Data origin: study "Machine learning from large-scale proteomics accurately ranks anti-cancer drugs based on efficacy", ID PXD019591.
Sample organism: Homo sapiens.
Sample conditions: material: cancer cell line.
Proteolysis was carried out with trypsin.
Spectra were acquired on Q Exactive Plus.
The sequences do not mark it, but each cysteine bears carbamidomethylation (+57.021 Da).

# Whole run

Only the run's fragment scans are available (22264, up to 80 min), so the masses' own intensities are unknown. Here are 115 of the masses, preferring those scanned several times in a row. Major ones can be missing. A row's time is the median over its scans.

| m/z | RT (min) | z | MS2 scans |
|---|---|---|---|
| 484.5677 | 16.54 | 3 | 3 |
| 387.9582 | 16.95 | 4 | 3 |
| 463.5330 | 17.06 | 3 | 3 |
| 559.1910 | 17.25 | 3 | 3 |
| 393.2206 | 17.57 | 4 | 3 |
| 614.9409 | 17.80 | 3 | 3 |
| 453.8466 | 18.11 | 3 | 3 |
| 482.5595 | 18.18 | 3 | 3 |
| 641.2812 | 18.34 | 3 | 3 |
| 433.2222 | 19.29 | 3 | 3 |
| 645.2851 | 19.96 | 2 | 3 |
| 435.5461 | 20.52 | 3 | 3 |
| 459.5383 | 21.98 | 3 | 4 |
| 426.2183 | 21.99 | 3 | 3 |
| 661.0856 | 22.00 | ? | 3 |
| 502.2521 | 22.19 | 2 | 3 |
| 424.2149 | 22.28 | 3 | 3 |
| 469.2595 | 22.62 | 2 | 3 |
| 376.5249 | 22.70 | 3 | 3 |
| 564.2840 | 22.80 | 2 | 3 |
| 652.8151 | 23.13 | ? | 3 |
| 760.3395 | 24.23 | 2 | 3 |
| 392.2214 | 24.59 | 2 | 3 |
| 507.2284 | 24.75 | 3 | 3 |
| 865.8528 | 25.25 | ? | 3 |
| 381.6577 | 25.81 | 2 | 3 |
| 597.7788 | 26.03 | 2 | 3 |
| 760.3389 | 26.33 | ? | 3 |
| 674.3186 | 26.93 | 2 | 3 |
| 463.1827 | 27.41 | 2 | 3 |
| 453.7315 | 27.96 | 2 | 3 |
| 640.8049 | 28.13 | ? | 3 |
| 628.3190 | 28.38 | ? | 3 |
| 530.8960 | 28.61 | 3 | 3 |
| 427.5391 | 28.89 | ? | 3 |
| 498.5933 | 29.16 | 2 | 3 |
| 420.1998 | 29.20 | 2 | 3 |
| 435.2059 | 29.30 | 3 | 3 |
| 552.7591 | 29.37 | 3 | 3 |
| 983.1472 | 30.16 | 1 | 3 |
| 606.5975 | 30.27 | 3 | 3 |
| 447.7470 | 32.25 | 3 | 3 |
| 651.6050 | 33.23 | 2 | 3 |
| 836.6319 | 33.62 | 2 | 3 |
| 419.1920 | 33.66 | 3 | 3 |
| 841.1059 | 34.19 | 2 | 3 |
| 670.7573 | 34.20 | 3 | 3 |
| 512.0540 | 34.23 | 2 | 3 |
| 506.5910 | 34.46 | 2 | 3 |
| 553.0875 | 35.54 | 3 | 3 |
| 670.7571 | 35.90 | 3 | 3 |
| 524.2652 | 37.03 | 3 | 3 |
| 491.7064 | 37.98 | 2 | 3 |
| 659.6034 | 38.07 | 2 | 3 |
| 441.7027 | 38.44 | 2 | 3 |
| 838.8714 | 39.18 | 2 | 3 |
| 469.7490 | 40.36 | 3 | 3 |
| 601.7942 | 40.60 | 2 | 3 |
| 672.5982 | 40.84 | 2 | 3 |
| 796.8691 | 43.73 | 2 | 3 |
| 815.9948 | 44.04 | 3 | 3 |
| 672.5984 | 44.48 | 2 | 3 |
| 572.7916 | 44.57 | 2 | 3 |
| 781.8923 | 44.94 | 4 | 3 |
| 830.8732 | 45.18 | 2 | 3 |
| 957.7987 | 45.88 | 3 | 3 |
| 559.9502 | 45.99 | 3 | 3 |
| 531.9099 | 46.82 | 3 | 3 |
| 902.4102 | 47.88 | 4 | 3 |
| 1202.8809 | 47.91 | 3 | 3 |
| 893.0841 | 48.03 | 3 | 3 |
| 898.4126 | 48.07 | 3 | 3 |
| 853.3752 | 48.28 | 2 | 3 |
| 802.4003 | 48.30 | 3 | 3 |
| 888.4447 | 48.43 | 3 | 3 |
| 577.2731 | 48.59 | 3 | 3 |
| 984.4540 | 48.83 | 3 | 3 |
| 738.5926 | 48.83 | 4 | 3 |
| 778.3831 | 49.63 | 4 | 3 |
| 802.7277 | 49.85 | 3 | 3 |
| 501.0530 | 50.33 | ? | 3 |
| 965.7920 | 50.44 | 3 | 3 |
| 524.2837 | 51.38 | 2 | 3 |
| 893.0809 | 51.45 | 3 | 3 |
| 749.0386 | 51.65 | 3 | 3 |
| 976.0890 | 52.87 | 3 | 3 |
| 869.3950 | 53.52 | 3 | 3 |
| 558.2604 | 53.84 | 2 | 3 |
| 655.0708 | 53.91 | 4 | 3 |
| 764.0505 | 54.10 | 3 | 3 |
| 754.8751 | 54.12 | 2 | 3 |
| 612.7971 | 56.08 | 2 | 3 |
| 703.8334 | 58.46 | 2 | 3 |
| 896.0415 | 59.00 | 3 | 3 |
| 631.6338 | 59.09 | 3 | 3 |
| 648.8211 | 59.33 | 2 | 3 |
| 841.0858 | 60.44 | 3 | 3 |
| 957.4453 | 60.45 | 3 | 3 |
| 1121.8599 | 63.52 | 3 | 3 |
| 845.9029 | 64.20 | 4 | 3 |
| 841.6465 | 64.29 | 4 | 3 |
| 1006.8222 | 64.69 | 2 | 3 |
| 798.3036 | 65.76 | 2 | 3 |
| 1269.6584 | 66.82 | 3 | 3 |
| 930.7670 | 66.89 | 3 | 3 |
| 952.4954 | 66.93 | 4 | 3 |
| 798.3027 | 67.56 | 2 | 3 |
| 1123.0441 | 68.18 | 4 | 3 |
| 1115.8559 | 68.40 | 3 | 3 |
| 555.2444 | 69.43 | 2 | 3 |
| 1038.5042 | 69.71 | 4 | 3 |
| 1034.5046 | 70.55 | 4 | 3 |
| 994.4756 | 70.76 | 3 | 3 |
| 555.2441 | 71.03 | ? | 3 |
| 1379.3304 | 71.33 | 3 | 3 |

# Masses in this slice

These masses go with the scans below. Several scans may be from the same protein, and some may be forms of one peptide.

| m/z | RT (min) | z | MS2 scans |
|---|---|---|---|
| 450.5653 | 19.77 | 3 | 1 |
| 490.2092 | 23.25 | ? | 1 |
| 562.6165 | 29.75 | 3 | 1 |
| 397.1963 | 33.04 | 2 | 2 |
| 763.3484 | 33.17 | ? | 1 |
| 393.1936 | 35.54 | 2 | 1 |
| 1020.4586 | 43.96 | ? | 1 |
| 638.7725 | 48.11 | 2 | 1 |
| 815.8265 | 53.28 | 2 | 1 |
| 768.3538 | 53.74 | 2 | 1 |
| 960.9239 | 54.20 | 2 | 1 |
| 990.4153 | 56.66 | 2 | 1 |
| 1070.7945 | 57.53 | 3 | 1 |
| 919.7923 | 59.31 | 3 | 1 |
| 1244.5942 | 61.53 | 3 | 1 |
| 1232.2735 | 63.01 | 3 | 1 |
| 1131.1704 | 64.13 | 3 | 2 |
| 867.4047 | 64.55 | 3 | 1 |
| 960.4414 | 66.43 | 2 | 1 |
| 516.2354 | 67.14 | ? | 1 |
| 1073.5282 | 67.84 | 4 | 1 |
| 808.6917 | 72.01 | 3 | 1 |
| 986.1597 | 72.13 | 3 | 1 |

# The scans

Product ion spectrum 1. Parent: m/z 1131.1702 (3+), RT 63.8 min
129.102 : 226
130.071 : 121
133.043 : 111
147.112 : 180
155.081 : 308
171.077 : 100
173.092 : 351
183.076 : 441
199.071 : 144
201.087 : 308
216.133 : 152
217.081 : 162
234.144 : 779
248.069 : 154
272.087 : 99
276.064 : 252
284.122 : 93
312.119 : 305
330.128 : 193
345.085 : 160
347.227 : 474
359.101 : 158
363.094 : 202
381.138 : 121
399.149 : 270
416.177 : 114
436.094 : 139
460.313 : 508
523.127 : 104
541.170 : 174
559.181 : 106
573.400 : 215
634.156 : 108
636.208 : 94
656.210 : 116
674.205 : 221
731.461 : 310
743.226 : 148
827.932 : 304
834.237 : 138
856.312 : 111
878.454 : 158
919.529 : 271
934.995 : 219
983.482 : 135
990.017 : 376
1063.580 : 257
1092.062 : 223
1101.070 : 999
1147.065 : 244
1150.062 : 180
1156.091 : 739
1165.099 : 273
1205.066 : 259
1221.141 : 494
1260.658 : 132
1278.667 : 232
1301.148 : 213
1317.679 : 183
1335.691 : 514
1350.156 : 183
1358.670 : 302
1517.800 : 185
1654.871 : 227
Fragment assignments: 147.112 (y1 +K); 234.144 (y2 +S); 347.227 (y3 +I); 460.313 (y4 +L); 573.400 (y5 +L); 731.461 (y7 +GT); 919.529 (y9 +GM); 1063.580 (y11 +GS); 1278.667 (y14 +GGT); 1335.691 (y15 +G); 1150.062 (y23++); 201.087 (b2 +EA); 330.128 (b3 +E); 129.102 (y1-H2O); 216.133 (y2-H2O); 1260.658 (y14-H2O); 1317.679 (y15-H2O); 1517.800 (y17-H3PO4); 827.932 (y18-H3PO4++); 878.454 (y19-H3PO4++); 934.995 (y20-H3PO4++); 1101.070 (y23-H3PO4++); 1165.099 (y24-H3PO4++); 183.076 (b2-H2O); 312.119 (b3-H2O); 399.149 (b4-H2O); 559.181 (b5-H2O); 674.205 (b6-H2O); 834.237 (b7-H2O); 173.092 (a2); 199.071 (int(ES-H2O)); 217.081 (int(ES)); 248.069 (int(SC)); 276.064 (int(CD)); 345.085 (int(SCD-H2O)); 363.094 (int(SCD)); 436.094 (int(CDC)); 523.127 (int(SCDC)); 133.043 (imm. C(cam))
Rank 1: EAESCDCLQGFQLTHS(+79.97)LGGGTGSGMGTLLISK (high)
Protein: Tubulin beta chain (TUBB, P07437) (or a close relative)

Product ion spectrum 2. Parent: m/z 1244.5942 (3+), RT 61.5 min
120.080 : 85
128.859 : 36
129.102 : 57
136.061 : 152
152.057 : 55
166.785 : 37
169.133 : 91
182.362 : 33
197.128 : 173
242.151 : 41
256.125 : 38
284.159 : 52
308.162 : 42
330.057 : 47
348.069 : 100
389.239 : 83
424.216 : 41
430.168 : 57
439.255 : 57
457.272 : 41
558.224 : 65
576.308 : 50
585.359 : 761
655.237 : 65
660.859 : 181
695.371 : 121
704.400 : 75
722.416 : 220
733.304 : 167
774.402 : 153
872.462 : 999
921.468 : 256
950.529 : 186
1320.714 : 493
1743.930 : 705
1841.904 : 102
Fragment assignments: 389.239 (y3 +LEK); 585.359 (y5 +PV); 722.416 (y6 +H); 950.529 (y8 +EV); 1320.714 (y12); 660.859 (y12++); 1841.904 (y17); 129.102 (y1-H2O); 695.371 (y13-H3PO4++); 774.402 (y15-H3PO4++); 1743.930 (y17-H3PO4); 872.462 (y17-H3PO4++); 430.168 (b5-NH3); 558.224 (b6-NH3); 169.133 (int(VP-CO)); 197.128 (int(VP)); 284.159 (int(PVS)); 439.255 (int(PVLE)); 120.080 (imm. F)
Rank 1: GAGFNQNNGAGSENFGLGVVPVSAS(+79.97)PSSVEVHPVLEK (low)
Protein: YTH domain-containing family protein 3 (YTHDF3, Q7Z739), if the peptide is right

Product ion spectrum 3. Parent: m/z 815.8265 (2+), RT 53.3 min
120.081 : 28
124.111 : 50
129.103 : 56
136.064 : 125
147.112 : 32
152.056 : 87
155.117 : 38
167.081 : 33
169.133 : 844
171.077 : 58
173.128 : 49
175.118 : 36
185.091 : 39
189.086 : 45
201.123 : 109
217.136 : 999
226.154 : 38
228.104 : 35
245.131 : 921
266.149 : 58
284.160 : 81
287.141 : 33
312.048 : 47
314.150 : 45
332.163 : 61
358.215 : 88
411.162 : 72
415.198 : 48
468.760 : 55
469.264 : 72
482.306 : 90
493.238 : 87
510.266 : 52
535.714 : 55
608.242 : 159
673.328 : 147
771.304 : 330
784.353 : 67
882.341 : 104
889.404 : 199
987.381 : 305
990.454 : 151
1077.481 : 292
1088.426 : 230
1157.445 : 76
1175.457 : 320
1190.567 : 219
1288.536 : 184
Fragment assignments: 147.112 (y1 +K); 411.162 (y3 +S(+79.97)P); 245.131 (b2 +LM); 358.215 (b3 +L); 129.103 (y1-H2O); 226.154 (y2-H2O); 608.242 (y5-H3PO4); 771.304 (y6-H3PO4); 987.381 (y8-H3PO4); 1088.426 (y9-H3PO4); 1175.457 (y10-H3PO4); 1288.536 (y11-H3PO4); 217.136 (a2); 171.077 (int(ST-H2O)); 173.128 (int(LS-CO)); 189.086 (int(ST)); 201.123 (int(LS)); 332.163 (int(MLS))
Rank 1: LMLSTSEYS(+79.97)QS(+79.97)PK (high)
Protein: TP53-binding protein 1 (TP53BP1, Q12888)

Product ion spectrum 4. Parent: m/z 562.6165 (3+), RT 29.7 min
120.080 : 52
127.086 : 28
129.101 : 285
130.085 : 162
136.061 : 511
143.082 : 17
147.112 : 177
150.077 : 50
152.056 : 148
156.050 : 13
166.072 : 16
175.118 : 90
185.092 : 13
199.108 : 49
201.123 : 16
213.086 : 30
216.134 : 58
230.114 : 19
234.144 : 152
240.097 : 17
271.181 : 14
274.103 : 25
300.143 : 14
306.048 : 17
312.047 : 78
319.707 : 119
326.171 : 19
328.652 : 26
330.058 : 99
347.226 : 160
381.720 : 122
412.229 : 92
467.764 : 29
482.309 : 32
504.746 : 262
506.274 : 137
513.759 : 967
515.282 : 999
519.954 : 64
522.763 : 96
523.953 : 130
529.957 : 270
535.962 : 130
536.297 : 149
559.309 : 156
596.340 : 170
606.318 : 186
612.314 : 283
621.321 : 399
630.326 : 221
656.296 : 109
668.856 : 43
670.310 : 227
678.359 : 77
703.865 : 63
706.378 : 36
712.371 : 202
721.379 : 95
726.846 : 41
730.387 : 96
Fragment assignments: 147.112 (y1 +K); 234.144 (y2 +S); 347.226 (y3 +L); 559.309 (y5 +PD); 412.229 (b4); 381.720 (b7++ +PPR); 670.310 (b12++); 726.846 (b13++ +L); 129.101 (y1-H2O); 130.085 (y1-NH3); 216.134 (y2-H2O); 515.282 (b10-H3PO4++); 621.321 (b12-H3PO4++); 721.379 (b14-H3PO4++); 127.086 (a2); 529.957 (prec-H3PO4+++); 326.171 (int(PDL))
Rank 1: GPTRPPRPST(+79.97)PDLSK (moderate) or GPTRPPRPS(+79.97)TPDLSK (very low)
Same sequence; the site is what is uncertain.
Protein: WD repeat-containing protein 7 (WDR7, Q9Y4E6)

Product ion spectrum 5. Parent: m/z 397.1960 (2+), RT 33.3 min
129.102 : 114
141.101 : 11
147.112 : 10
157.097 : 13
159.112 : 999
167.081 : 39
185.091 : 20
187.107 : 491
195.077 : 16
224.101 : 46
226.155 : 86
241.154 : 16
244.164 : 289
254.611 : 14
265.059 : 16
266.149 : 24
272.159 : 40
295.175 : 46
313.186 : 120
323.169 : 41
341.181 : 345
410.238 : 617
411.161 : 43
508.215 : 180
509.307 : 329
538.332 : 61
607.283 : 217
Fragment assignments: 147.112 (y1 +K); 244.164 (y2 +P); 411.161 (y3 +S(+79.97)); 508.215 (y4 +P); 254.611 (y4++); 607.283 (y5 +V); 187.107 (b2 +SV); 129.102 (y1-H2O); 226.155 (y2-H2O); 313.186 (y3-H3PO4); 410.238 (y4-H3PO4); 509.307 (y5-H3PO4); 159.112 (a2); 265.059 (int(PS(+79.97)))
Rank 1: SVVPS(+79.97)PK (very high)
Protein: Tubulin beta chain (TUBB, P07437) (or a close relative)

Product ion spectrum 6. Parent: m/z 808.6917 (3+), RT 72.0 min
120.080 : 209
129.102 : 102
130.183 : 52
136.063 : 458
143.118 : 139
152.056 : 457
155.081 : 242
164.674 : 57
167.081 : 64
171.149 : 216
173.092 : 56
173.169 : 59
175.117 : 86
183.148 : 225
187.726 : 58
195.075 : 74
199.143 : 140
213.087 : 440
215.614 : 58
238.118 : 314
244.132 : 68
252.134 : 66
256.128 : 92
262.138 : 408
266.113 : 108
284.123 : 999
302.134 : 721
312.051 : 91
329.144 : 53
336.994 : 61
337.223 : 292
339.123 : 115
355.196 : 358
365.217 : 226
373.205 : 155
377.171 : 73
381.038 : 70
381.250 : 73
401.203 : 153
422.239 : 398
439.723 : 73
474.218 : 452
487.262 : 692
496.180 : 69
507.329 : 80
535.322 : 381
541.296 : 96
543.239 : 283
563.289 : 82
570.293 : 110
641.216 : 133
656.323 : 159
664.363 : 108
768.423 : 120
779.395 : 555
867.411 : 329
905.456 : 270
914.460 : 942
Fragment assignments: 262.138 (y2 +DK); 377.171 (y3 +D); 474.218 (y4 +P); 641.216 (y5 +S(+79.97)); 302.134 (b3 +ETA); 401.203 (b4 +V); 129.102 (y1-H2O); 244.132 (y2-H2O); 543.239 (y5-H3PO4); 656.323 (y6-H3PO4); 867.411 (y8-H3PO4); 213.087 (b2-H2O); 284.123 (b3-H2O); 373.205 (a4); 252.134 (int(PGP)); 365.217 (int(PGPL)); 381.250 (int(PLGI)); 422.239 (int(PGPLG)); 535.322 (int(PGPLGI))
Rank 1: ETAVPGPLGIEDIS(+79.97)PNLS(+79.97)PDDK (high)
Protein: TP53-binding protein 1 (TP53BP1, Q12888)

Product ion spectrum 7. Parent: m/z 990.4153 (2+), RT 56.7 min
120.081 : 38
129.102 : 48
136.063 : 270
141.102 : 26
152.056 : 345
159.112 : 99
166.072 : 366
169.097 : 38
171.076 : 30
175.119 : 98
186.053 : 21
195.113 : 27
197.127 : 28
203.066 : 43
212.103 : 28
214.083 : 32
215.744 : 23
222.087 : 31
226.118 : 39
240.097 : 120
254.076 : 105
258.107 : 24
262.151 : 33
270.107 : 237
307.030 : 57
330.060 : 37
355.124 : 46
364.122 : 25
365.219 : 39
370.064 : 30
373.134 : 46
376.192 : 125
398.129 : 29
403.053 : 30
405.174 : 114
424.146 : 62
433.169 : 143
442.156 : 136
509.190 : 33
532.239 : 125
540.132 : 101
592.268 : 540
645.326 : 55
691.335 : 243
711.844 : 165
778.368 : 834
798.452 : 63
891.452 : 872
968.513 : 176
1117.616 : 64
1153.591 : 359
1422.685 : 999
Fragment assignments: 175.119 (y1 +R); 262.151 (y2 +S); 376.192 (y3 +N); 592.268 (y5 +SE); 691.335 (y6 +V); 778.368 (y7 +S); 891.452 (y8 +L); 1153.591 (y10 +YV); 1422.685 (y13 +PGD); 711.844 (y13++); 203.066 (b2 +DS); 370.064 (b3 +S(+79.97)); 373.134 (b4-H3PO4); 540.132 (b5-H2O); 270.107 (int(PGD)); 433.169 (int(PGDY)); 532.239 (int(PGDYV)); 645.326 (int(PGDYVL))
Rank 1: DSS(+79.97)TSPGDYVLSVSENSR (moderate) or DSSTS(+79.97)PGDYVLSVSENSR (very low)
Same sequence; the site is what is uncertain.
Protein: Adapter molecule crk (CRK, P46108)

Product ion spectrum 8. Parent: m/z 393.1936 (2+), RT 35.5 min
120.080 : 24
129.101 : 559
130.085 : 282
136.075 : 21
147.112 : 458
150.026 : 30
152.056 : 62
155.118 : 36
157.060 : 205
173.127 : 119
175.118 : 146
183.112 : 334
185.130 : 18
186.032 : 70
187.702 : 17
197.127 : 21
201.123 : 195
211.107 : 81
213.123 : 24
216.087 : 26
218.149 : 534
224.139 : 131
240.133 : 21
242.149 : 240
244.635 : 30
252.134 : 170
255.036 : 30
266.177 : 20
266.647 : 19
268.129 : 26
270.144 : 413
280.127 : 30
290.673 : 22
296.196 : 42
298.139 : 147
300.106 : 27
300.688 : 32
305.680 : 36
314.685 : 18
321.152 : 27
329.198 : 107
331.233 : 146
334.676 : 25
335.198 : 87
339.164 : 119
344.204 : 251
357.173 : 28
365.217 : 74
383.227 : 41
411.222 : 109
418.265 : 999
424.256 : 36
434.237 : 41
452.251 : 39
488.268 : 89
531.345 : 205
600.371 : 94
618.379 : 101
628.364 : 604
Fragment assignments: 147.112 (y1 +K); 218.149 (y2 +A); 331.233 (y3 +L); 418.265 (y4 +S); 531.345 (y5 +L); 266.177 (y5++); 618.379 (y6 +S); 255.036 (b2 +S(+79.97)S); 129.101 (y1-H2O); 130.085 (y1-NH3); 201.123 (y2-NH3); 600.371 (y6-H2O); 300.688 (y6-H2O++); 157.060 (b2-H3PO4); 270.144 (b3-H3PO4); 357.173 (b4-H3PO4); 344.204 (prec-H3PO4++)
Rank 1: S(+79.97)SLSLAK (low) or SS(+79.97)LSLAK (low)
Same sequence; the site is what is uncertain.
Protein: Rho guanine nucleotide exchange factor 2 (ARHGEF2, Q92974)

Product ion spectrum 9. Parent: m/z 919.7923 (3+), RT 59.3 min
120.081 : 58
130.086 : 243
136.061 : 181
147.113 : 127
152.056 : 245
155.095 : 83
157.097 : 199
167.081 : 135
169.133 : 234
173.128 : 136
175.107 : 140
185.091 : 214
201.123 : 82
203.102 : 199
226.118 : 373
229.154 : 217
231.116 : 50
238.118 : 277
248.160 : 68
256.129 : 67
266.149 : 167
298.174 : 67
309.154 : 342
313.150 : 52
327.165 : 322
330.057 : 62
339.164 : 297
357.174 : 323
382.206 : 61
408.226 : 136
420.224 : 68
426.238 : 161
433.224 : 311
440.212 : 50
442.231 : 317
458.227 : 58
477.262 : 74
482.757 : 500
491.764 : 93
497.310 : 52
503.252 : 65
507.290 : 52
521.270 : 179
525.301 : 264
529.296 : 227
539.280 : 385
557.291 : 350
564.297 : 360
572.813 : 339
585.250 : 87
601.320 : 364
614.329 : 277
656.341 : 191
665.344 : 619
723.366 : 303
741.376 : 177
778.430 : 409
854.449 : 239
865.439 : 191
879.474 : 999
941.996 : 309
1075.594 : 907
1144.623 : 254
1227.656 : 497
Fragment assignments: 147.113 (y1 +K); 248.160 (y2 +T); 175.107 (y3++ +T); 477.262 (y4 +Q); 564.297 (y5 +S); 665.344 (y6 +T); 778.430 (y7 +L); 879.474 (y8 +T); 1075.594 (y10 +PV); 203.102 (b2 +TT); 458.227 (b5 +PSA); 130.086 (y1-NH3); 529.296 (y10-H2O++); 1144.623 (y11-H3PO4); 572.813 (y11-H3PO4++); 185.091 (b2-H2O); 440.212 (b5-H2O); 741.376 (b8-H2O); 238.118 (int(PSA-H2O)); 256.129 (int(PSA)); 298.174 (int(SLP)); 309.154 (int(PQT-H2O)); 327.165 (int(PQT)); 357.174 (int(TPSA)); 525.301 (int(PQTVV)); 557.291 (int(PSATSL)); 656.341 (int(PQTVVM))
Rank 1: TTPSATSLPQTVVMTS(+79.97)PVTLTSQTTK (high)
Protein: Cyclic AMP-dependent transcription factor ATF-1 (ATF1, P18846)

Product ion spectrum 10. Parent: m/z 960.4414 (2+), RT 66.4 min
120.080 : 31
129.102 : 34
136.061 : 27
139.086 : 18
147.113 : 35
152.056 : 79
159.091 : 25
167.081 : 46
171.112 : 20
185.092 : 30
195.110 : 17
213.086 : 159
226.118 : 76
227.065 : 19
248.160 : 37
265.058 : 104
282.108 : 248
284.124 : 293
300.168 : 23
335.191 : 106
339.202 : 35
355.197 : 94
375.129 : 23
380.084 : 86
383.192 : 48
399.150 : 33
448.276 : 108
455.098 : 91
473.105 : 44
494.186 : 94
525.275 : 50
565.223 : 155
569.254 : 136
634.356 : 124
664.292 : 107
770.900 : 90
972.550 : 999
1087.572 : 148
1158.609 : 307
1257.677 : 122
Fragment assignments: 147.113 (y1 +K); 248.160 (y2 +T); 335.191 (y3 +S); 448.276 (y4 +L); 129.102 (y1-H2O); 120.080 (imm. F); 159.091 (imm. W)
Rank 1: NANEWVCFKCYLSTK (moderate)
Protein: Sacsin (SACS, Q9NZJ4), if the peptide is right

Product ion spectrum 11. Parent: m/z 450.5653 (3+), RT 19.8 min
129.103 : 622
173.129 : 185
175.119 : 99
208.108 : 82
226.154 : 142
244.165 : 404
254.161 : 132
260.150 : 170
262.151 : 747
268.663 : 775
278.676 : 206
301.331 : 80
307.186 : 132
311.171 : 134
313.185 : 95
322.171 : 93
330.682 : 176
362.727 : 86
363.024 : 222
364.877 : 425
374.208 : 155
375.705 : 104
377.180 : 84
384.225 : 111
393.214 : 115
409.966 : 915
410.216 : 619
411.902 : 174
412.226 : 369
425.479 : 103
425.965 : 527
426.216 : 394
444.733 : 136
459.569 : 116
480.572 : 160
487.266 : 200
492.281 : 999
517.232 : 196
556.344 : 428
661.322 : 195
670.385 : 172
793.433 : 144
Fragment assignments: 244.165 (y2 +PK); 556.344 (y5 +PSK); 278.676 (y5++); 307.186 (y6++ +G); 670.385 (y7 +G); 384.225 (y8++ +P); 129.103 (y1-H2O); 226.154 (y2-H2O)
Rank 1: KSLSS(+79.97)PGGPSKPK (low) or KSLS(+79.97)SPGGPSKPK (very low) or KS(+79.97)LSSPGGPSKPK (very low)
Same sequence; the site is what is uncertain.
Protein: Tether containing UBX domain for GLUT4 (ASPSCR1, Q9BZE9)

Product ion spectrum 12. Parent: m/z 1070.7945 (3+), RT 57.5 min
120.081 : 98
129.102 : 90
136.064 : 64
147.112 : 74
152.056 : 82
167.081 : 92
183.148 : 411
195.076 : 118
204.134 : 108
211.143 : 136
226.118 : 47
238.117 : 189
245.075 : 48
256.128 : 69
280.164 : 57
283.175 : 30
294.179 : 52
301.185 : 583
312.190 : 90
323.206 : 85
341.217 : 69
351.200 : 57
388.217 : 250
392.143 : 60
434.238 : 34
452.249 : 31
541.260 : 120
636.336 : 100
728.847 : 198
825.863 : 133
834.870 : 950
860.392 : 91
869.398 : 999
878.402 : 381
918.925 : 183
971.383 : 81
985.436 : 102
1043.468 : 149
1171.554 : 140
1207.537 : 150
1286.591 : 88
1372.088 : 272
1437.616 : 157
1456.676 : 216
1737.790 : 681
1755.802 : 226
Fragment assignments: 147.112 (y1 +K); 204.134 (y2 +G); 301.185 (y3 +P); 388.217 (y4 +S); 636.336 (y6 +TF); 1043.468 (y9 +DEY); 1171.554 (y10 +K); 1286.591 (y11 +D); 1456.676 (y13 +GL); 728.847 (y13++); 256.128 (b3 +ASP); 129.102 (y1-H2O); 283.175 (y3-H2O); 1737.790 (y16-H3PO4); 869.398 (y16-H3PO4++); 918.925 (y17-H3PO4++); 1207.537 (y22-H3PO4++); 238.117 (b3-H2O); 351.200 (b4-H2O); 452.249 (b5-H2O); 183.148 (int(PI-CO)); 211.143 (int(PI)); 245.075 (int(ED)); 294.179 (int(PIT-H2O)); 312.190 (int(PIT)); 392.143 (int(DEF)); 541.260 (int(PITND)); 120.081 (imm. F)
Rank 1: ASPITNDGEDEFVPS(+79.97)DGLDKDEYTFSPGK (moderate) or AS(+79.97)PITNDGEDEFVPSDGLDKDEYTFSPGK (very low)
Same sequence; the site is what is uncertain.
Protein: DNA topoisomerase 2-beta (TOP2B, Q02880)

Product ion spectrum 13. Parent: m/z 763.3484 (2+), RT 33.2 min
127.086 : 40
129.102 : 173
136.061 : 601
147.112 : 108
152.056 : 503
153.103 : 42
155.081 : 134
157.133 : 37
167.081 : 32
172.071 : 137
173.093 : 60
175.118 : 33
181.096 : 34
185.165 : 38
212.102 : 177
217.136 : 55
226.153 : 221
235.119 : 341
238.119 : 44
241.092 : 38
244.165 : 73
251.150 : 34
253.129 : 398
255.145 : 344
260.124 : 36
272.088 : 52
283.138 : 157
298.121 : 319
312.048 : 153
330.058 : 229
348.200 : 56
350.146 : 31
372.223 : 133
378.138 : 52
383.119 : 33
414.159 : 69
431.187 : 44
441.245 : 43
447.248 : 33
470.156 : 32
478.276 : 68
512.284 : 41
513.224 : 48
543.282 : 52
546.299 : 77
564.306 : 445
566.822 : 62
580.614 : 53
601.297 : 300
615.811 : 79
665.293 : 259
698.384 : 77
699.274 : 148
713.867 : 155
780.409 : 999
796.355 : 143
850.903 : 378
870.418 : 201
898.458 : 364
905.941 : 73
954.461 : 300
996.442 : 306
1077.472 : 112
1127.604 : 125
Fragment assignments: 147.112 (y1 +K); 372.223 (y3 +PQ); 796.355 (y7); 996.442 (y9 +AE); 172.071 (b2 +NG); 431.187 (b5 +STA); 601.297 (b7 +VA); 129.102 (y1-H2O); 441.245 (y4-H3PO4); 512.284 (y5-H3PO4); 698.384 (y7-H3PO4); 898.458 (y9-H3PO4); 241.092 (b3-H2O); 414.159 (b5-NH3); 513.224 (b6-NH3)
Rank 1: NGSTAVAESVAS(+79.97)PQK (very high)
Protein: TP53-binding protein 1 (TP53BP1, Q12888)

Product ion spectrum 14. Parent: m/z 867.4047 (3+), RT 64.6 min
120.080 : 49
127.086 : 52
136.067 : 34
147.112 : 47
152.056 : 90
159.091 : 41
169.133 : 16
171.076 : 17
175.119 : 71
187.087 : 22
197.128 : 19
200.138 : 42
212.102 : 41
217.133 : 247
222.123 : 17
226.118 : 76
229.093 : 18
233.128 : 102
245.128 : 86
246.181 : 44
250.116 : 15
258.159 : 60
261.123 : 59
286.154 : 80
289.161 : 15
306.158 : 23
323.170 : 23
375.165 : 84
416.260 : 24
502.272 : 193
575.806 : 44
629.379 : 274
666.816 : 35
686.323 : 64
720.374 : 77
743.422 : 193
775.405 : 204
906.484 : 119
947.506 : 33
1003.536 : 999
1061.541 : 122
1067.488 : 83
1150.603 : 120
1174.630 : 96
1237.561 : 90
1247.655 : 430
Fragment assignments: 175.119 (y1 +R); 306.158 (y2 +M); 629.379 (y5 +PLI); 743.422 (y6 +N); 906.484 (y7 +Y); 1003.536 (y8 +P); 502.272 (y8++); 1150.603 (y9 +F); 575.806 (y9++); 1247.655 (y10 +P); 286.154 (b2 +VW); 686.323 (b5 +EDR); 1067.488 (b10-H3PO4); 258.159 (a2); 212.102 (int(NP)); 217.133 (int(PF-CO)); 233.128 (int(PY-CO)); 245.128 (int(PF)); 261.123 (int(PY)); 375.165 (int(PYN)); 120.080 (imm. F); 159.091 (imm. W)
Rank 1: VWEDRPSS(+79.97)AGSTPFPYNPLIMR (low) or VWEDRPS(+79.97)SAGSTPFPYNPLIMR (low)
Same sequence; the site is what is uncertain.
Protein: Nuclear receptor corepressor 2 (NCOR2, Q9Y618)

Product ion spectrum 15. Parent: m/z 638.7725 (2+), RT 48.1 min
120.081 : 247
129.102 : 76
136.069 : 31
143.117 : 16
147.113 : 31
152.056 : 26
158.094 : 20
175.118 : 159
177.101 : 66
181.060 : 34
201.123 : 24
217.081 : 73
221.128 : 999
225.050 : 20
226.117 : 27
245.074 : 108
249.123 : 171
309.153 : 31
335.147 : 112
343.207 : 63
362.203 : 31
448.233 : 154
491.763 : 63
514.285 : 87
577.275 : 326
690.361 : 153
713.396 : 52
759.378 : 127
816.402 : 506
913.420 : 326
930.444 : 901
Fragment assignments: 175.118 (y1 +R); 335.147 (y2 +C); 448.233 (y3 +L); 577.275 (y4 +E); 690.361 (y5 +I); 249.123 (b2 +TF); 158.094 (y1-NH3); 759.378 (y6-H3PO4); 816.402 (y7-H3PO4); 930.444 (y8-H3PO4); 221.128 (a2); 120.081 (imm. F)
Rank 1: TFNGS(+79.97)IELCR (very high)
Protein: Rho guanine nucleotide exchange factor 2 (ARHGEF2, Q92974)

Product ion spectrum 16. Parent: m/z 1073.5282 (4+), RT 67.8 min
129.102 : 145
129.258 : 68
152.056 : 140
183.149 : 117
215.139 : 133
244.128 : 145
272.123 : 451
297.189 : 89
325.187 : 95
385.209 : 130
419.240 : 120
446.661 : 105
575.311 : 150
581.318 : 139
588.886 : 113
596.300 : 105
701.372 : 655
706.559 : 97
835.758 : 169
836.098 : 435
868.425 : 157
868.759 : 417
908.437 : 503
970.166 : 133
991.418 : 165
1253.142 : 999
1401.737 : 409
Fragment assignments: 575.311 (y5); 596.300 (y10++); 1401.737 (y12 +PI); 701.372 (y12++); 868.425 (y23+++); 272.123 (b3 +DGV); 385.209 (b4 +L); 129.102 (y1-H2O); 1253.142 (y23-H3PO4++); 581.318 (b6-H2O); 244.128 (a3); 215.139 (int(LT)); 297.189 (int(PAK)); 868.759 (y23+++ iso1)
Rank 1: DGVLTLANNVT(+79.97)PAKDVPPLSETEAT(+79.97)PVPIKDMEIAQTQK (low) or DGVLTLANNVT(+79.97)PAKDVPPLS(+79.97)ETEATPVPIKDMEIAQTQK (very low)
Same sequence; the site is what is uncertain.
Protein: Microtubule-associated protein 4 (MAP4, P27816), if the peptide is right

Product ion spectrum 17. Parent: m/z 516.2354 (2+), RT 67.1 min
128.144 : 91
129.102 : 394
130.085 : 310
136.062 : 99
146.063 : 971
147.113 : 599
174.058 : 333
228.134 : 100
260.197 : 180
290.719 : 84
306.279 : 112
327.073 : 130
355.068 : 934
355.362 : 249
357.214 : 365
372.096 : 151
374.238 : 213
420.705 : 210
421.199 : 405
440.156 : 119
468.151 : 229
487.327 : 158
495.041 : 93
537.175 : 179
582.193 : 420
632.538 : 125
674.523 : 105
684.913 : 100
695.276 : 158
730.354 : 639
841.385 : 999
Fragment assignments: 147.113 (y1 +K); 260.197 (y2 +I); 374.238 (y3 +N); 487.327 (y4 +L); 730.354 (y5 +Y(+79.97)); 174.058 (b1 +(+42.01)-M); 129.102 (y1-H2O); 130.085 (y1-NH3); 357.214 (y3-NH3); 841.385 (y6-NH3); 421.199 (y6-NH3++); 146.063 (a1); 228.134 (int(LN)); 372.096 (int(QY(+79.97)))
Rank 1: (+42.01)-MQY(+79.97)LNIK (very high)
Protein: Tyrosine-protein kinase JAK1 (JAK1, P23458)

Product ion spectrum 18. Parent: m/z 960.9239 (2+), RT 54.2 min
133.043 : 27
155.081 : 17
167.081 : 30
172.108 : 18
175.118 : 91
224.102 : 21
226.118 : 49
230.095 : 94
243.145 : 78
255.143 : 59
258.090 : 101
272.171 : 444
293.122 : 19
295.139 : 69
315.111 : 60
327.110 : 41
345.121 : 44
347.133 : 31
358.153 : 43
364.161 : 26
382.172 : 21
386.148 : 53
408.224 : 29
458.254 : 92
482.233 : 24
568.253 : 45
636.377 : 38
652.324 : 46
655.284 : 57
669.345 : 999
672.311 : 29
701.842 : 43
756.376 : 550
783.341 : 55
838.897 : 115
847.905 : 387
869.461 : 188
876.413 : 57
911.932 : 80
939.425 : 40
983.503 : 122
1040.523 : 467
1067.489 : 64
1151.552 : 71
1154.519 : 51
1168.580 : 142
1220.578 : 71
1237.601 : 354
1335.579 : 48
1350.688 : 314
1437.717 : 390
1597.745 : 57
Fragment assignments: 175.118 (y1 +R); 272.171 (y2 +P); 458.254 (y3 +W); 669.345 (y5 +PN); 756.376 (y6 +S); 869.461 (y7 +L); 983.503 (y8 +N); 1040.523 (y9 +G); 1168.580 (y10 +Q); 1335.579 (y11 +S(+79.97)); 226.118 (b3 +AGP); 386.148 (b4 +C); 255.143 (y2-NH3); 652.324 (y5-NH3); 1151.552 (y10-NH3); 1237.601 (y11-H3PO4); 1350.688 (y12-H3PO4); 1437.717 (y13-H3PO4); 1597.745 (y14-H3PO4); 847.905 (y15-H3PO4++); 876.413 (y16-H3PO4++); 568.253 (b6-H2O); 655.284 (b7-H3PO4); 783.341 (b8-H3PO4); 1067.489 (b11-H3PO4); 1154.519 (b12-H3PO4); 358.153 (a4); 911.932 (prec-H3PO4++); 155.081 (int(GP)); 230.095 (int(PC-CO)); 258.090 (int(PC)); 315.111 (int(GPC)); 327.110 (int(PCS-H2O)); 345.121 (int(PCS)); 133.043 (imm. C(cam))
Rank 1: AGPCSLS(+79.97)QGNLSPNWPR (very high)
Protein: Rho GTPase-activating protein 6 (ARHGAP6, O43182)

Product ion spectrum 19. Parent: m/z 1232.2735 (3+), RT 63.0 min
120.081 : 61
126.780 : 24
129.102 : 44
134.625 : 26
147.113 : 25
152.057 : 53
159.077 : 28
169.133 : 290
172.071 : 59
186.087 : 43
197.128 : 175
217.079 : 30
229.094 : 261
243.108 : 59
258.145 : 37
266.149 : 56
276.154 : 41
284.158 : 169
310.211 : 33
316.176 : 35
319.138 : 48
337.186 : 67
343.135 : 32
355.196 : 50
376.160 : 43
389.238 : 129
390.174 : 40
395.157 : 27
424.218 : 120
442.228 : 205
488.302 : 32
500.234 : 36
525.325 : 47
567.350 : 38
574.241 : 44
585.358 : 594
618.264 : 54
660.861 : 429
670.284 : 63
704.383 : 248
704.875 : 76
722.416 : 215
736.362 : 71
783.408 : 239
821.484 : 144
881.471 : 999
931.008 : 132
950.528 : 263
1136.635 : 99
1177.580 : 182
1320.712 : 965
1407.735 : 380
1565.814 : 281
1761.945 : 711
Fragment assignments: 147.113 (y1 +K); 276.154 (y2 +E); 389.238 (y3 +L); 488.302 (y4 +V); 585.358 (y5 +P); 722.416 (y6 +H); 821.484 (y7 +V); 950.528 (y8 +E); 1136.635 (y10 +SV); 1320.712 (y12 +PS); 660.861 (y12++); 1407.735 (y13 +S); 704.383 (y13++); 1565.814 (y15 +SA); 783.408 (y15++); 1761.945 (y17 +PV); 881.471 (y17++); 931.008 (y18++ +V); 172.071 (b2 +(+43.01)-GA); 229.094 (b3 +G); 376.160 (b4 +F); 618.264 (b6 +NQ); 129.102 (y1-H2O); 258.145 (y2-H2O); 567.350 (y5-H2O); 159.077 (int(SA)); 169.133 (int(VP-CO)); 186.087 (int(GAG)); 197.128 (int(VP)); 217.079 (int(SE)); 243.108 (int(NQ)); 266.149 (int(PVS-H2O)); 284.158 (int(PVS)); 310.211 (int(PVL)); 319.138 (int(GFN)); 355.196 (int(PVSA)); 390.174 (int(FNQ)); 442.228 (int(PVSAS)); 500.234 (int(PSSVE)); 120.081 (imm. F)
Rank 1: (+43.01)-GAGFNQNNGAGSENFGLGVVPVSASPSSVEVHPVLEK (high)
Protein: YTH domain-containing family protein 3 (YTHDF3, Q7Z739)

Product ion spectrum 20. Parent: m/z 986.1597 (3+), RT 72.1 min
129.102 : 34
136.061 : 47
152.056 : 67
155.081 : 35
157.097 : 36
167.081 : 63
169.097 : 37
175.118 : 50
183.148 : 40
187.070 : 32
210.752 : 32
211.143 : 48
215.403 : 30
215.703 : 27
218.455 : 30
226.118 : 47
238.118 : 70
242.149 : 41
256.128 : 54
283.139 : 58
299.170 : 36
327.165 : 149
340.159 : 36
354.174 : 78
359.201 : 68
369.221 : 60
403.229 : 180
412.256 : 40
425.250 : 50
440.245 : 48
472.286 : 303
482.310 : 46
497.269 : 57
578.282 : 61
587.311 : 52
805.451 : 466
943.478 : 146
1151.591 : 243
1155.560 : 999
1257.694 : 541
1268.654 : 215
Fragment assignments: 175.118 (y1 +R); 359.201 (y3 +PS); 472.286 (y4 +L); 587.311 (y5 +D); 943.478 (y9); 1155.560 (y11 +PD); 578.282 (y11++); 1151.591 (b12-H3PO4); 129.102 (int(VG-CO)); 157.097 (int(VG)); 183.148 (int(LP-CO)); 187.070 (int(EG)); 211.143 (int(LP)); 238.118 (int(PSA-H2O)); 242.149 (int(QL)); 256.128 (int(PSA)); 299.170 (int(LGQ)); 327.165 (int(PSAA)); 412.256 (int(LGQL)); 440.245 (int(PSAAI))
Rank 1: S(+79.97)ASLGQLNEVGLPSAAILPDEGAVDLPSR (low) or SAS(+79.97)LGQLNEVGLPSAAILPDEGAVDLPSR (very low) or SASLGQLNEVGLPS(+79.97)AAILPDEGAVDLPSR (very low)
Same sequence; the site is what is uncertain.
Protein: Roquin-1 (RC3H1, Q5TC82)

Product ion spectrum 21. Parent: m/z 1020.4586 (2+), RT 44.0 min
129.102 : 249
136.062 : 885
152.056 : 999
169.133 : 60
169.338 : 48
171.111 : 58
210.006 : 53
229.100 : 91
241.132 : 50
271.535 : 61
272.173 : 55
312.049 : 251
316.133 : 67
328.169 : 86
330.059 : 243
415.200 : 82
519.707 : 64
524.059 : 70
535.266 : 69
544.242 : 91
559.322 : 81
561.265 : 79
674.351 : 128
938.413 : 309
Fragment assignments: 559.322 (y5); 674.351 (y6 +D); 316.133 (b3 +SPM); 415.200 (b4 +V); 544.242 (b5 +E); 129.102 (y1-H2O)
Rank 1: SPMVEQAVQT(+79.97)GSADNLNAK (low) or SPMVEQAVQTGS(+79.97)ADNLNAK (low)
Same sequence; the site is what is uncertain.
Protein: Protein LSM14 homolog B (LSM14B, Q9BX40)

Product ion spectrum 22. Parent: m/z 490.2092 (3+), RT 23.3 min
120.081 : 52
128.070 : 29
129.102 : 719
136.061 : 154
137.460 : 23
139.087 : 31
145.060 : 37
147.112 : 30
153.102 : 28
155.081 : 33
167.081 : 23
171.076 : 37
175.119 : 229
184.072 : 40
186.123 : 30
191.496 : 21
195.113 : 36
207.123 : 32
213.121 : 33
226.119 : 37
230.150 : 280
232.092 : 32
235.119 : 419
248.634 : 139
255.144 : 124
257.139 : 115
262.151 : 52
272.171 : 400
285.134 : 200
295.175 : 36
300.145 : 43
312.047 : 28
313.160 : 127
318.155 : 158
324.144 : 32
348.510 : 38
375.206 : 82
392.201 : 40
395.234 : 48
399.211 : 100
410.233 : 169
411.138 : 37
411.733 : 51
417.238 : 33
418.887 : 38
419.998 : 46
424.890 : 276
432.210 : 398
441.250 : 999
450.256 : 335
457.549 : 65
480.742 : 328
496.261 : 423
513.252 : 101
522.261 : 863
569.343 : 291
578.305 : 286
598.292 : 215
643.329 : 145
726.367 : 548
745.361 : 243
Fragment assignments: 175.119 (y1 +R); 262.151 (y2 +S); 399.211 (y3 +H); 496.261 (y4 +P); 248.634 (y4++); 643.329 (y5 +F); 230.150 (b2 +TK); 313.160 (y5-H2O++); 726.367 (y6-H3PO4); 480.742 (y8-H3PO4++); 213.121 (b2-NH3); 457.549 (prec-H3PO4+++); 120.081 (imm. F)
Rank 1: TKT(+79.97)PHT(+79.97)FPHSR (high) or T(+79.97)KTPHT(+79.97)FPHSR (very low)
Same sequence; the site is what is uncertain.
Protein: Pericentriolar material 1 protein (PCM1, Q15154)

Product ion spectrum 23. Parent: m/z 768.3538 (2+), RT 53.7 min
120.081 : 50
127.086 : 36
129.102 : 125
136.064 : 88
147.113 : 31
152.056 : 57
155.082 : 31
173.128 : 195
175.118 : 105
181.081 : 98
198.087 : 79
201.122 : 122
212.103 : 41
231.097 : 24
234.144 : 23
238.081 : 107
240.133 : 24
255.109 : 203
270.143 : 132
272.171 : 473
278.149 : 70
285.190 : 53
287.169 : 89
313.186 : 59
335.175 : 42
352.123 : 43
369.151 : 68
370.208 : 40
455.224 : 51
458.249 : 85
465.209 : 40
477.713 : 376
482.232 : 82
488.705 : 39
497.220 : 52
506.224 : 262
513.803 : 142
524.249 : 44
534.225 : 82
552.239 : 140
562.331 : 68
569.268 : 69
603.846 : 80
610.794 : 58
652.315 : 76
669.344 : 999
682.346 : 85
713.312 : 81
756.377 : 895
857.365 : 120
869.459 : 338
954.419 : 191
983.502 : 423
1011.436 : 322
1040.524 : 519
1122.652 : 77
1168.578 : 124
Compared with scan 18, this peptide measures about 385.14 Da lighter. Shared peaks include that scan's y2, y3, y5, y6, y7, y8, y9 and y10.
Fragment assignments: 175.118 (y1 +R); 272.171 (y2 +P); 458.249 (y3 +W); 669.344 (y5 +PN); 756.377 (y6 +S); 869.459 (y7 +L); 983.502 (y8 +N); 1040.524 (y9 +G); 1168.578 (y10 +Q); 201.122 (b2 +SL); 652.315 (y5-NH3); 270.143 (b3-H3PO4); 455.224 (b5-H3PO4); 569.268 (b6-H3PO4); 682.346 (b7-H3PO4); 173.128 (a2); 212.103 (int(PN))
Rank 1: SLS(+79.97)QGNLSPNWPR (high) or S(+79.97)LSQGNLSPNWPR (very low)
Same sequence; the site is what is uncertain.
Protein: Rho GTPase-activating protein 6 (ARHGAP6, O43182)

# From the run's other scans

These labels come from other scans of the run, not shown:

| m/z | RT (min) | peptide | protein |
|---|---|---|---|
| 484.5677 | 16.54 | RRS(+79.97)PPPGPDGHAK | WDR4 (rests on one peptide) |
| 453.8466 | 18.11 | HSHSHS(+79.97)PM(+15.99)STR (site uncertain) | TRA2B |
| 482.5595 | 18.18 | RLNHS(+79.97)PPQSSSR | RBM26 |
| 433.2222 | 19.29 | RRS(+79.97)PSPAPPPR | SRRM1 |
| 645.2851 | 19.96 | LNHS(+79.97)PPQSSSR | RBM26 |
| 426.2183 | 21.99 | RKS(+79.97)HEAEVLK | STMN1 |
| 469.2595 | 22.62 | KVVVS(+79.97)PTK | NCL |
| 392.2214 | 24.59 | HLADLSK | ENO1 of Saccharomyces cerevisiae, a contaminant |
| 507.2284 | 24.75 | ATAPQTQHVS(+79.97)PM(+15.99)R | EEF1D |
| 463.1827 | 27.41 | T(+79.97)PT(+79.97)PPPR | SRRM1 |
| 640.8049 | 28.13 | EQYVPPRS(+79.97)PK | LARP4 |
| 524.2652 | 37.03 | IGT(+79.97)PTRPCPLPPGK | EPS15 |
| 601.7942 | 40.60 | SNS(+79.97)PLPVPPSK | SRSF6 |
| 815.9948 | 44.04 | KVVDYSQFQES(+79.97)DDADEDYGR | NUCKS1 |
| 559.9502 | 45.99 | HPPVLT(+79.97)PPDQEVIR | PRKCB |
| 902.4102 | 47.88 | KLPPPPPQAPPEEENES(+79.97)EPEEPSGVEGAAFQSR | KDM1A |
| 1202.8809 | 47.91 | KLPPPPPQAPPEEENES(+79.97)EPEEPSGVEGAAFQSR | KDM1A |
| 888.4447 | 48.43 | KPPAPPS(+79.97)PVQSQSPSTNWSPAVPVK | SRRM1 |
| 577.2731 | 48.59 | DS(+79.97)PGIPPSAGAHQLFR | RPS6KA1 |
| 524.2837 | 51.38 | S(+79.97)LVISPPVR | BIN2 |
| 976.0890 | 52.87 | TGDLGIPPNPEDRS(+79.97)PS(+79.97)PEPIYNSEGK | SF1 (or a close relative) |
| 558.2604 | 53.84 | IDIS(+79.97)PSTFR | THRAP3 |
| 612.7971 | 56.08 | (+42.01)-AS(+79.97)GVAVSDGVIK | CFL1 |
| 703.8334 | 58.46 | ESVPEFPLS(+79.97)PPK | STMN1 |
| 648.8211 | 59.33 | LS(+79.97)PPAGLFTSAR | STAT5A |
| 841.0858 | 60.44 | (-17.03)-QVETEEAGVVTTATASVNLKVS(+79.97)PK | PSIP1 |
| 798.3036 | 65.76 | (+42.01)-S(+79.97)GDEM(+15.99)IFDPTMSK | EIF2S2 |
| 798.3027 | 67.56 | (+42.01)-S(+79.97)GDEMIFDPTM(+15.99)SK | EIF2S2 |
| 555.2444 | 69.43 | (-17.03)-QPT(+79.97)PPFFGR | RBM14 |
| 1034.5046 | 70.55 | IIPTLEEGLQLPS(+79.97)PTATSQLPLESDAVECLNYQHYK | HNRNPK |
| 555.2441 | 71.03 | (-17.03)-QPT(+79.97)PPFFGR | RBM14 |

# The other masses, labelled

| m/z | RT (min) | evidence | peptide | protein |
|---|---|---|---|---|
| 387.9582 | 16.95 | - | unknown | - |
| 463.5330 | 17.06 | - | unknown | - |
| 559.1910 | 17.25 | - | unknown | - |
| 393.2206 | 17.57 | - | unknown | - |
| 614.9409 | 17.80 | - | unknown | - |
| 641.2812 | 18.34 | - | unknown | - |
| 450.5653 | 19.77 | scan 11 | KSLSS(+79.97)PGGPSKPK (site uncertain) | ASPSCR1 |
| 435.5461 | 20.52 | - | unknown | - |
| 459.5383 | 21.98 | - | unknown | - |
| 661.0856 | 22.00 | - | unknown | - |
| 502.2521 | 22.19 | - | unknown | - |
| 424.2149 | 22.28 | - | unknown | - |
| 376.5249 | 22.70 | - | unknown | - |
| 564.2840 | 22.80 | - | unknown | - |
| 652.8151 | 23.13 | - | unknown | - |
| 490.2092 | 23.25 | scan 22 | TKT(+79.97)PHT(+79.97)FPHSR (site uncertain) | PCM1 |
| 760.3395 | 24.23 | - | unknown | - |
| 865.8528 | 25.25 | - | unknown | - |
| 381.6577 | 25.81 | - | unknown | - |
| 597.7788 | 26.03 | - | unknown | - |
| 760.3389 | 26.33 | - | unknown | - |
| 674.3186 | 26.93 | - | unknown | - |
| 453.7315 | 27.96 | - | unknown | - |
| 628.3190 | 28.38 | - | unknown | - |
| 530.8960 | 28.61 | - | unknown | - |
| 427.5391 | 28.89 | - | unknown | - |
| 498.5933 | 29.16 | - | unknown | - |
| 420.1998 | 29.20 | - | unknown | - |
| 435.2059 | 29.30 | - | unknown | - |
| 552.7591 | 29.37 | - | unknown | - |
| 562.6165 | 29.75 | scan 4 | GPTRPPRPST(+79.97)PDLSK (site uncertain) | WDR7 |
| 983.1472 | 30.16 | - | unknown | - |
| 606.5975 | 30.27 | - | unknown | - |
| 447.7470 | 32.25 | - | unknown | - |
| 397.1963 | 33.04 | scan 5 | SVVPS(+79.97)PK | TUBB (or a close relative) |
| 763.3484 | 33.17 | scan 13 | NGSTAVAESVAS(+79.97)PQK | TP53BP1 |
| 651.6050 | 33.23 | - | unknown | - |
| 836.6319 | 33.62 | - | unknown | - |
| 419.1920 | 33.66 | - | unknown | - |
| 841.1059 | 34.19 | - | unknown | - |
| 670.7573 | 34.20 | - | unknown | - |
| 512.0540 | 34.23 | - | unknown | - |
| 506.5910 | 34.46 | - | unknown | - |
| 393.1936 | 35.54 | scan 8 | S(+79.97)SLSLAK (site uncertain) | ARHGEF2 |
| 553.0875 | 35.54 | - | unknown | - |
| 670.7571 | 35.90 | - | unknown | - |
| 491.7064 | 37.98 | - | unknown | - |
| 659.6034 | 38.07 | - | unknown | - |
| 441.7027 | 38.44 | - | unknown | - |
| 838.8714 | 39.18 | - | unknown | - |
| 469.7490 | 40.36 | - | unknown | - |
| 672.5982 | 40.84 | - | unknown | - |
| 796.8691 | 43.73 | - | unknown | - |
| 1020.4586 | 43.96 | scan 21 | SPMVEQAVQT(+79.97)GSADNLNAK (site uncertain) | LSM14B |
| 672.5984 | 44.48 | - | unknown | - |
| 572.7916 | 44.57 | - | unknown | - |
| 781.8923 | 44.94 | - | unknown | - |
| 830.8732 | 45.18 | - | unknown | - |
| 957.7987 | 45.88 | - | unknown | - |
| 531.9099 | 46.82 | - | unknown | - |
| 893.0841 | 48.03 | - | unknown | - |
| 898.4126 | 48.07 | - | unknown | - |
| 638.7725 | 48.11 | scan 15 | TFNGS(+79.97)IELCR | ARHGEF2 |
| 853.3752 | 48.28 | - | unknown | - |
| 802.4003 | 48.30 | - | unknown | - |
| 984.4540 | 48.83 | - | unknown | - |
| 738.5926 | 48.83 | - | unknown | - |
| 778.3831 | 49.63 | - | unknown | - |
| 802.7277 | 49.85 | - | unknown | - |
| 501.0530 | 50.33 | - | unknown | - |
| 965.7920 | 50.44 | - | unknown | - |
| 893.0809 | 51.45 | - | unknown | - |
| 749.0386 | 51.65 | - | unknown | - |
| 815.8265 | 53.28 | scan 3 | LMLSTSEYS(+79.97)QS(+79.97)PK | TP53BP1 |
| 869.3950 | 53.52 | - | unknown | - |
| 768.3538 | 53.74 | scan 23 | SLS(+79.97)QGNLSPNWPR (site uncertain) | ARHGAP6 |
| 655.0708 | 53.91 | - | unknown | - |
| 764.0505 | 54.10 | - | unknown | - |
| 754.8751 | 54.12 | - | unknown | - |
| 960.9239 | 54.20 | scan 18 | AGPCSLS(+79.97)QGNLSPNWPR | ARHGAP6 |
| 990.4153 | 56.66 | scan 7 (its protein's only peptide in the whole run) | DSS(+79.97)TSPGDYVLSVSENSR (site uncertain) | CRK (rests on one peptide) |
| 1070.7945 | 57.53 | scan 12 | ASPITNDGEDEFVPS(+79.97)DGLDKDEYTFSPGK (site uncertain) | TOP2B |
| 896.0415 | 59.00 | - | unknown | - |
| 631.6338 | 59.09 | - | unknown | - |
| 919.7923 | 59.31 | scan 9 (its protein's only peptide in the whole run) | TTPSATSLPQTVVMTS(+79.97)PVTLTSQTTK | ATF1 (rests on one peptide) |
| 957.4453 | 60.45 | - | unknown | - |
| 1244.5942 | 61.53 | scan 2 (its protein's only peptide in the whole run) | GAGFNQNNGAGSENFGLGVVPVSAS(+79.97)PSSVEVHPVLEK (uncertain) | YTHDF3, if the peptide is right (rests on one peptide) |
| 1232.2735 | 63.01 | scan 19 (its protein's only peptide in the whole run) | (+43.01)-GAGFNQNNGAGSENFGLGVVPVSASPSSVEVHPVLEK | YTHDF3 (rests on one peptide) |
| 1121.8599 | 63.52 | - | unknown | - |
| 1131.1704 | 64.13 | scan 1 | EAESCDCLQGFQLTHS(+79.97)LGGGTGSGMGTLLISK | TUBB (or a close relative) |
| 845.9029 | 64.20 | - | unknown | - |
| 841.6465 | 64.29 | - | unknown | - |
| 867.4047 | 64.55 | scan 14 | VWEDRPSS(+79.97)AGSTPFPYNPLIMR (site uncertain) | NCOR2 |
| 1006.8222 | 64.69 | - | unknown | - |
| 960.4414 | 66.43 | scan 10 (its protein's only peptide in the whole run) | NANEWVCFKCYLSTK (uncertain) | SACS, if the peptide is right (rests on one peptide) |
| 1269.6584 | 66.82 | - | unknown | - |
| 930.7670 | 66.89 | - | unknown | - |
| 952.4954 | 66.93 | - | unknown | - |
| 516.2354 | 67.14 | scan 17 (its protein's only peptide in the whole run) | (+42.01)-MQY(+79.97)LNIK | JAK1 (rests on one peptide) |
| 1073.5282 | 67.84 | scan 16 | DGVLTLANNVT(+79.97)PAKDVPPLSETEAT(+79.97)PVPIKDMEIAQTQK (only a guess) | MAP4, if the peptide is right |
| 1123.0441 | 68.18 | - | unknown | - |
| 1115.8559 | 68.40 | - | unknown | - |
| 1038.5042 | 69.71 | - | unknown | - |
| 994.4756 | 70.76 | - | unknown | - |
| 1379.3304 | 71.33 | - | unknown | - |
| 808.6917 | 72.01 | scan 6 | ETAVPGPLGIEDIS(+79.97)PNLS(+79.97)PDDK | TP53BP1 |
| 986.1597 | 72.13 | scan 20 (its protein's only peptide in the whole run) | S(+79.97)ASLGQLNEVGLPSAAILPDEGAVDLPSR (site uncertain) | RC3H1 (rests on one peptide) |

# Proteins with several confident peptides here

- Scans 1 and 5: 2 peptides of Tubulin beta chain (TUBB, P07437). These scans cover residues 123-154 and 168-174 of its 444 residues. Each could also come from a close relative.
- Scans 3, 6 and 13: 3 peptides of TP53-binding protein 1 (TP53BP1, Q12888). These scans cover residues 515-527, 1017-1031 and 1413-1434 of its 1972 residues.
- Scans 8 and 15: 2 peptides of Rho guanine nucleotide exchange factor 2 (ARHGEF2, Q92974). These scans cover residues 142-148 and 707-716 of its 986 residues.
- Scans 18 and 23: 2 peptides of Rho GTPase-activating protein 6 (ARHGAP6, O43182). These scans cover residues 766-782 of its 974 residues.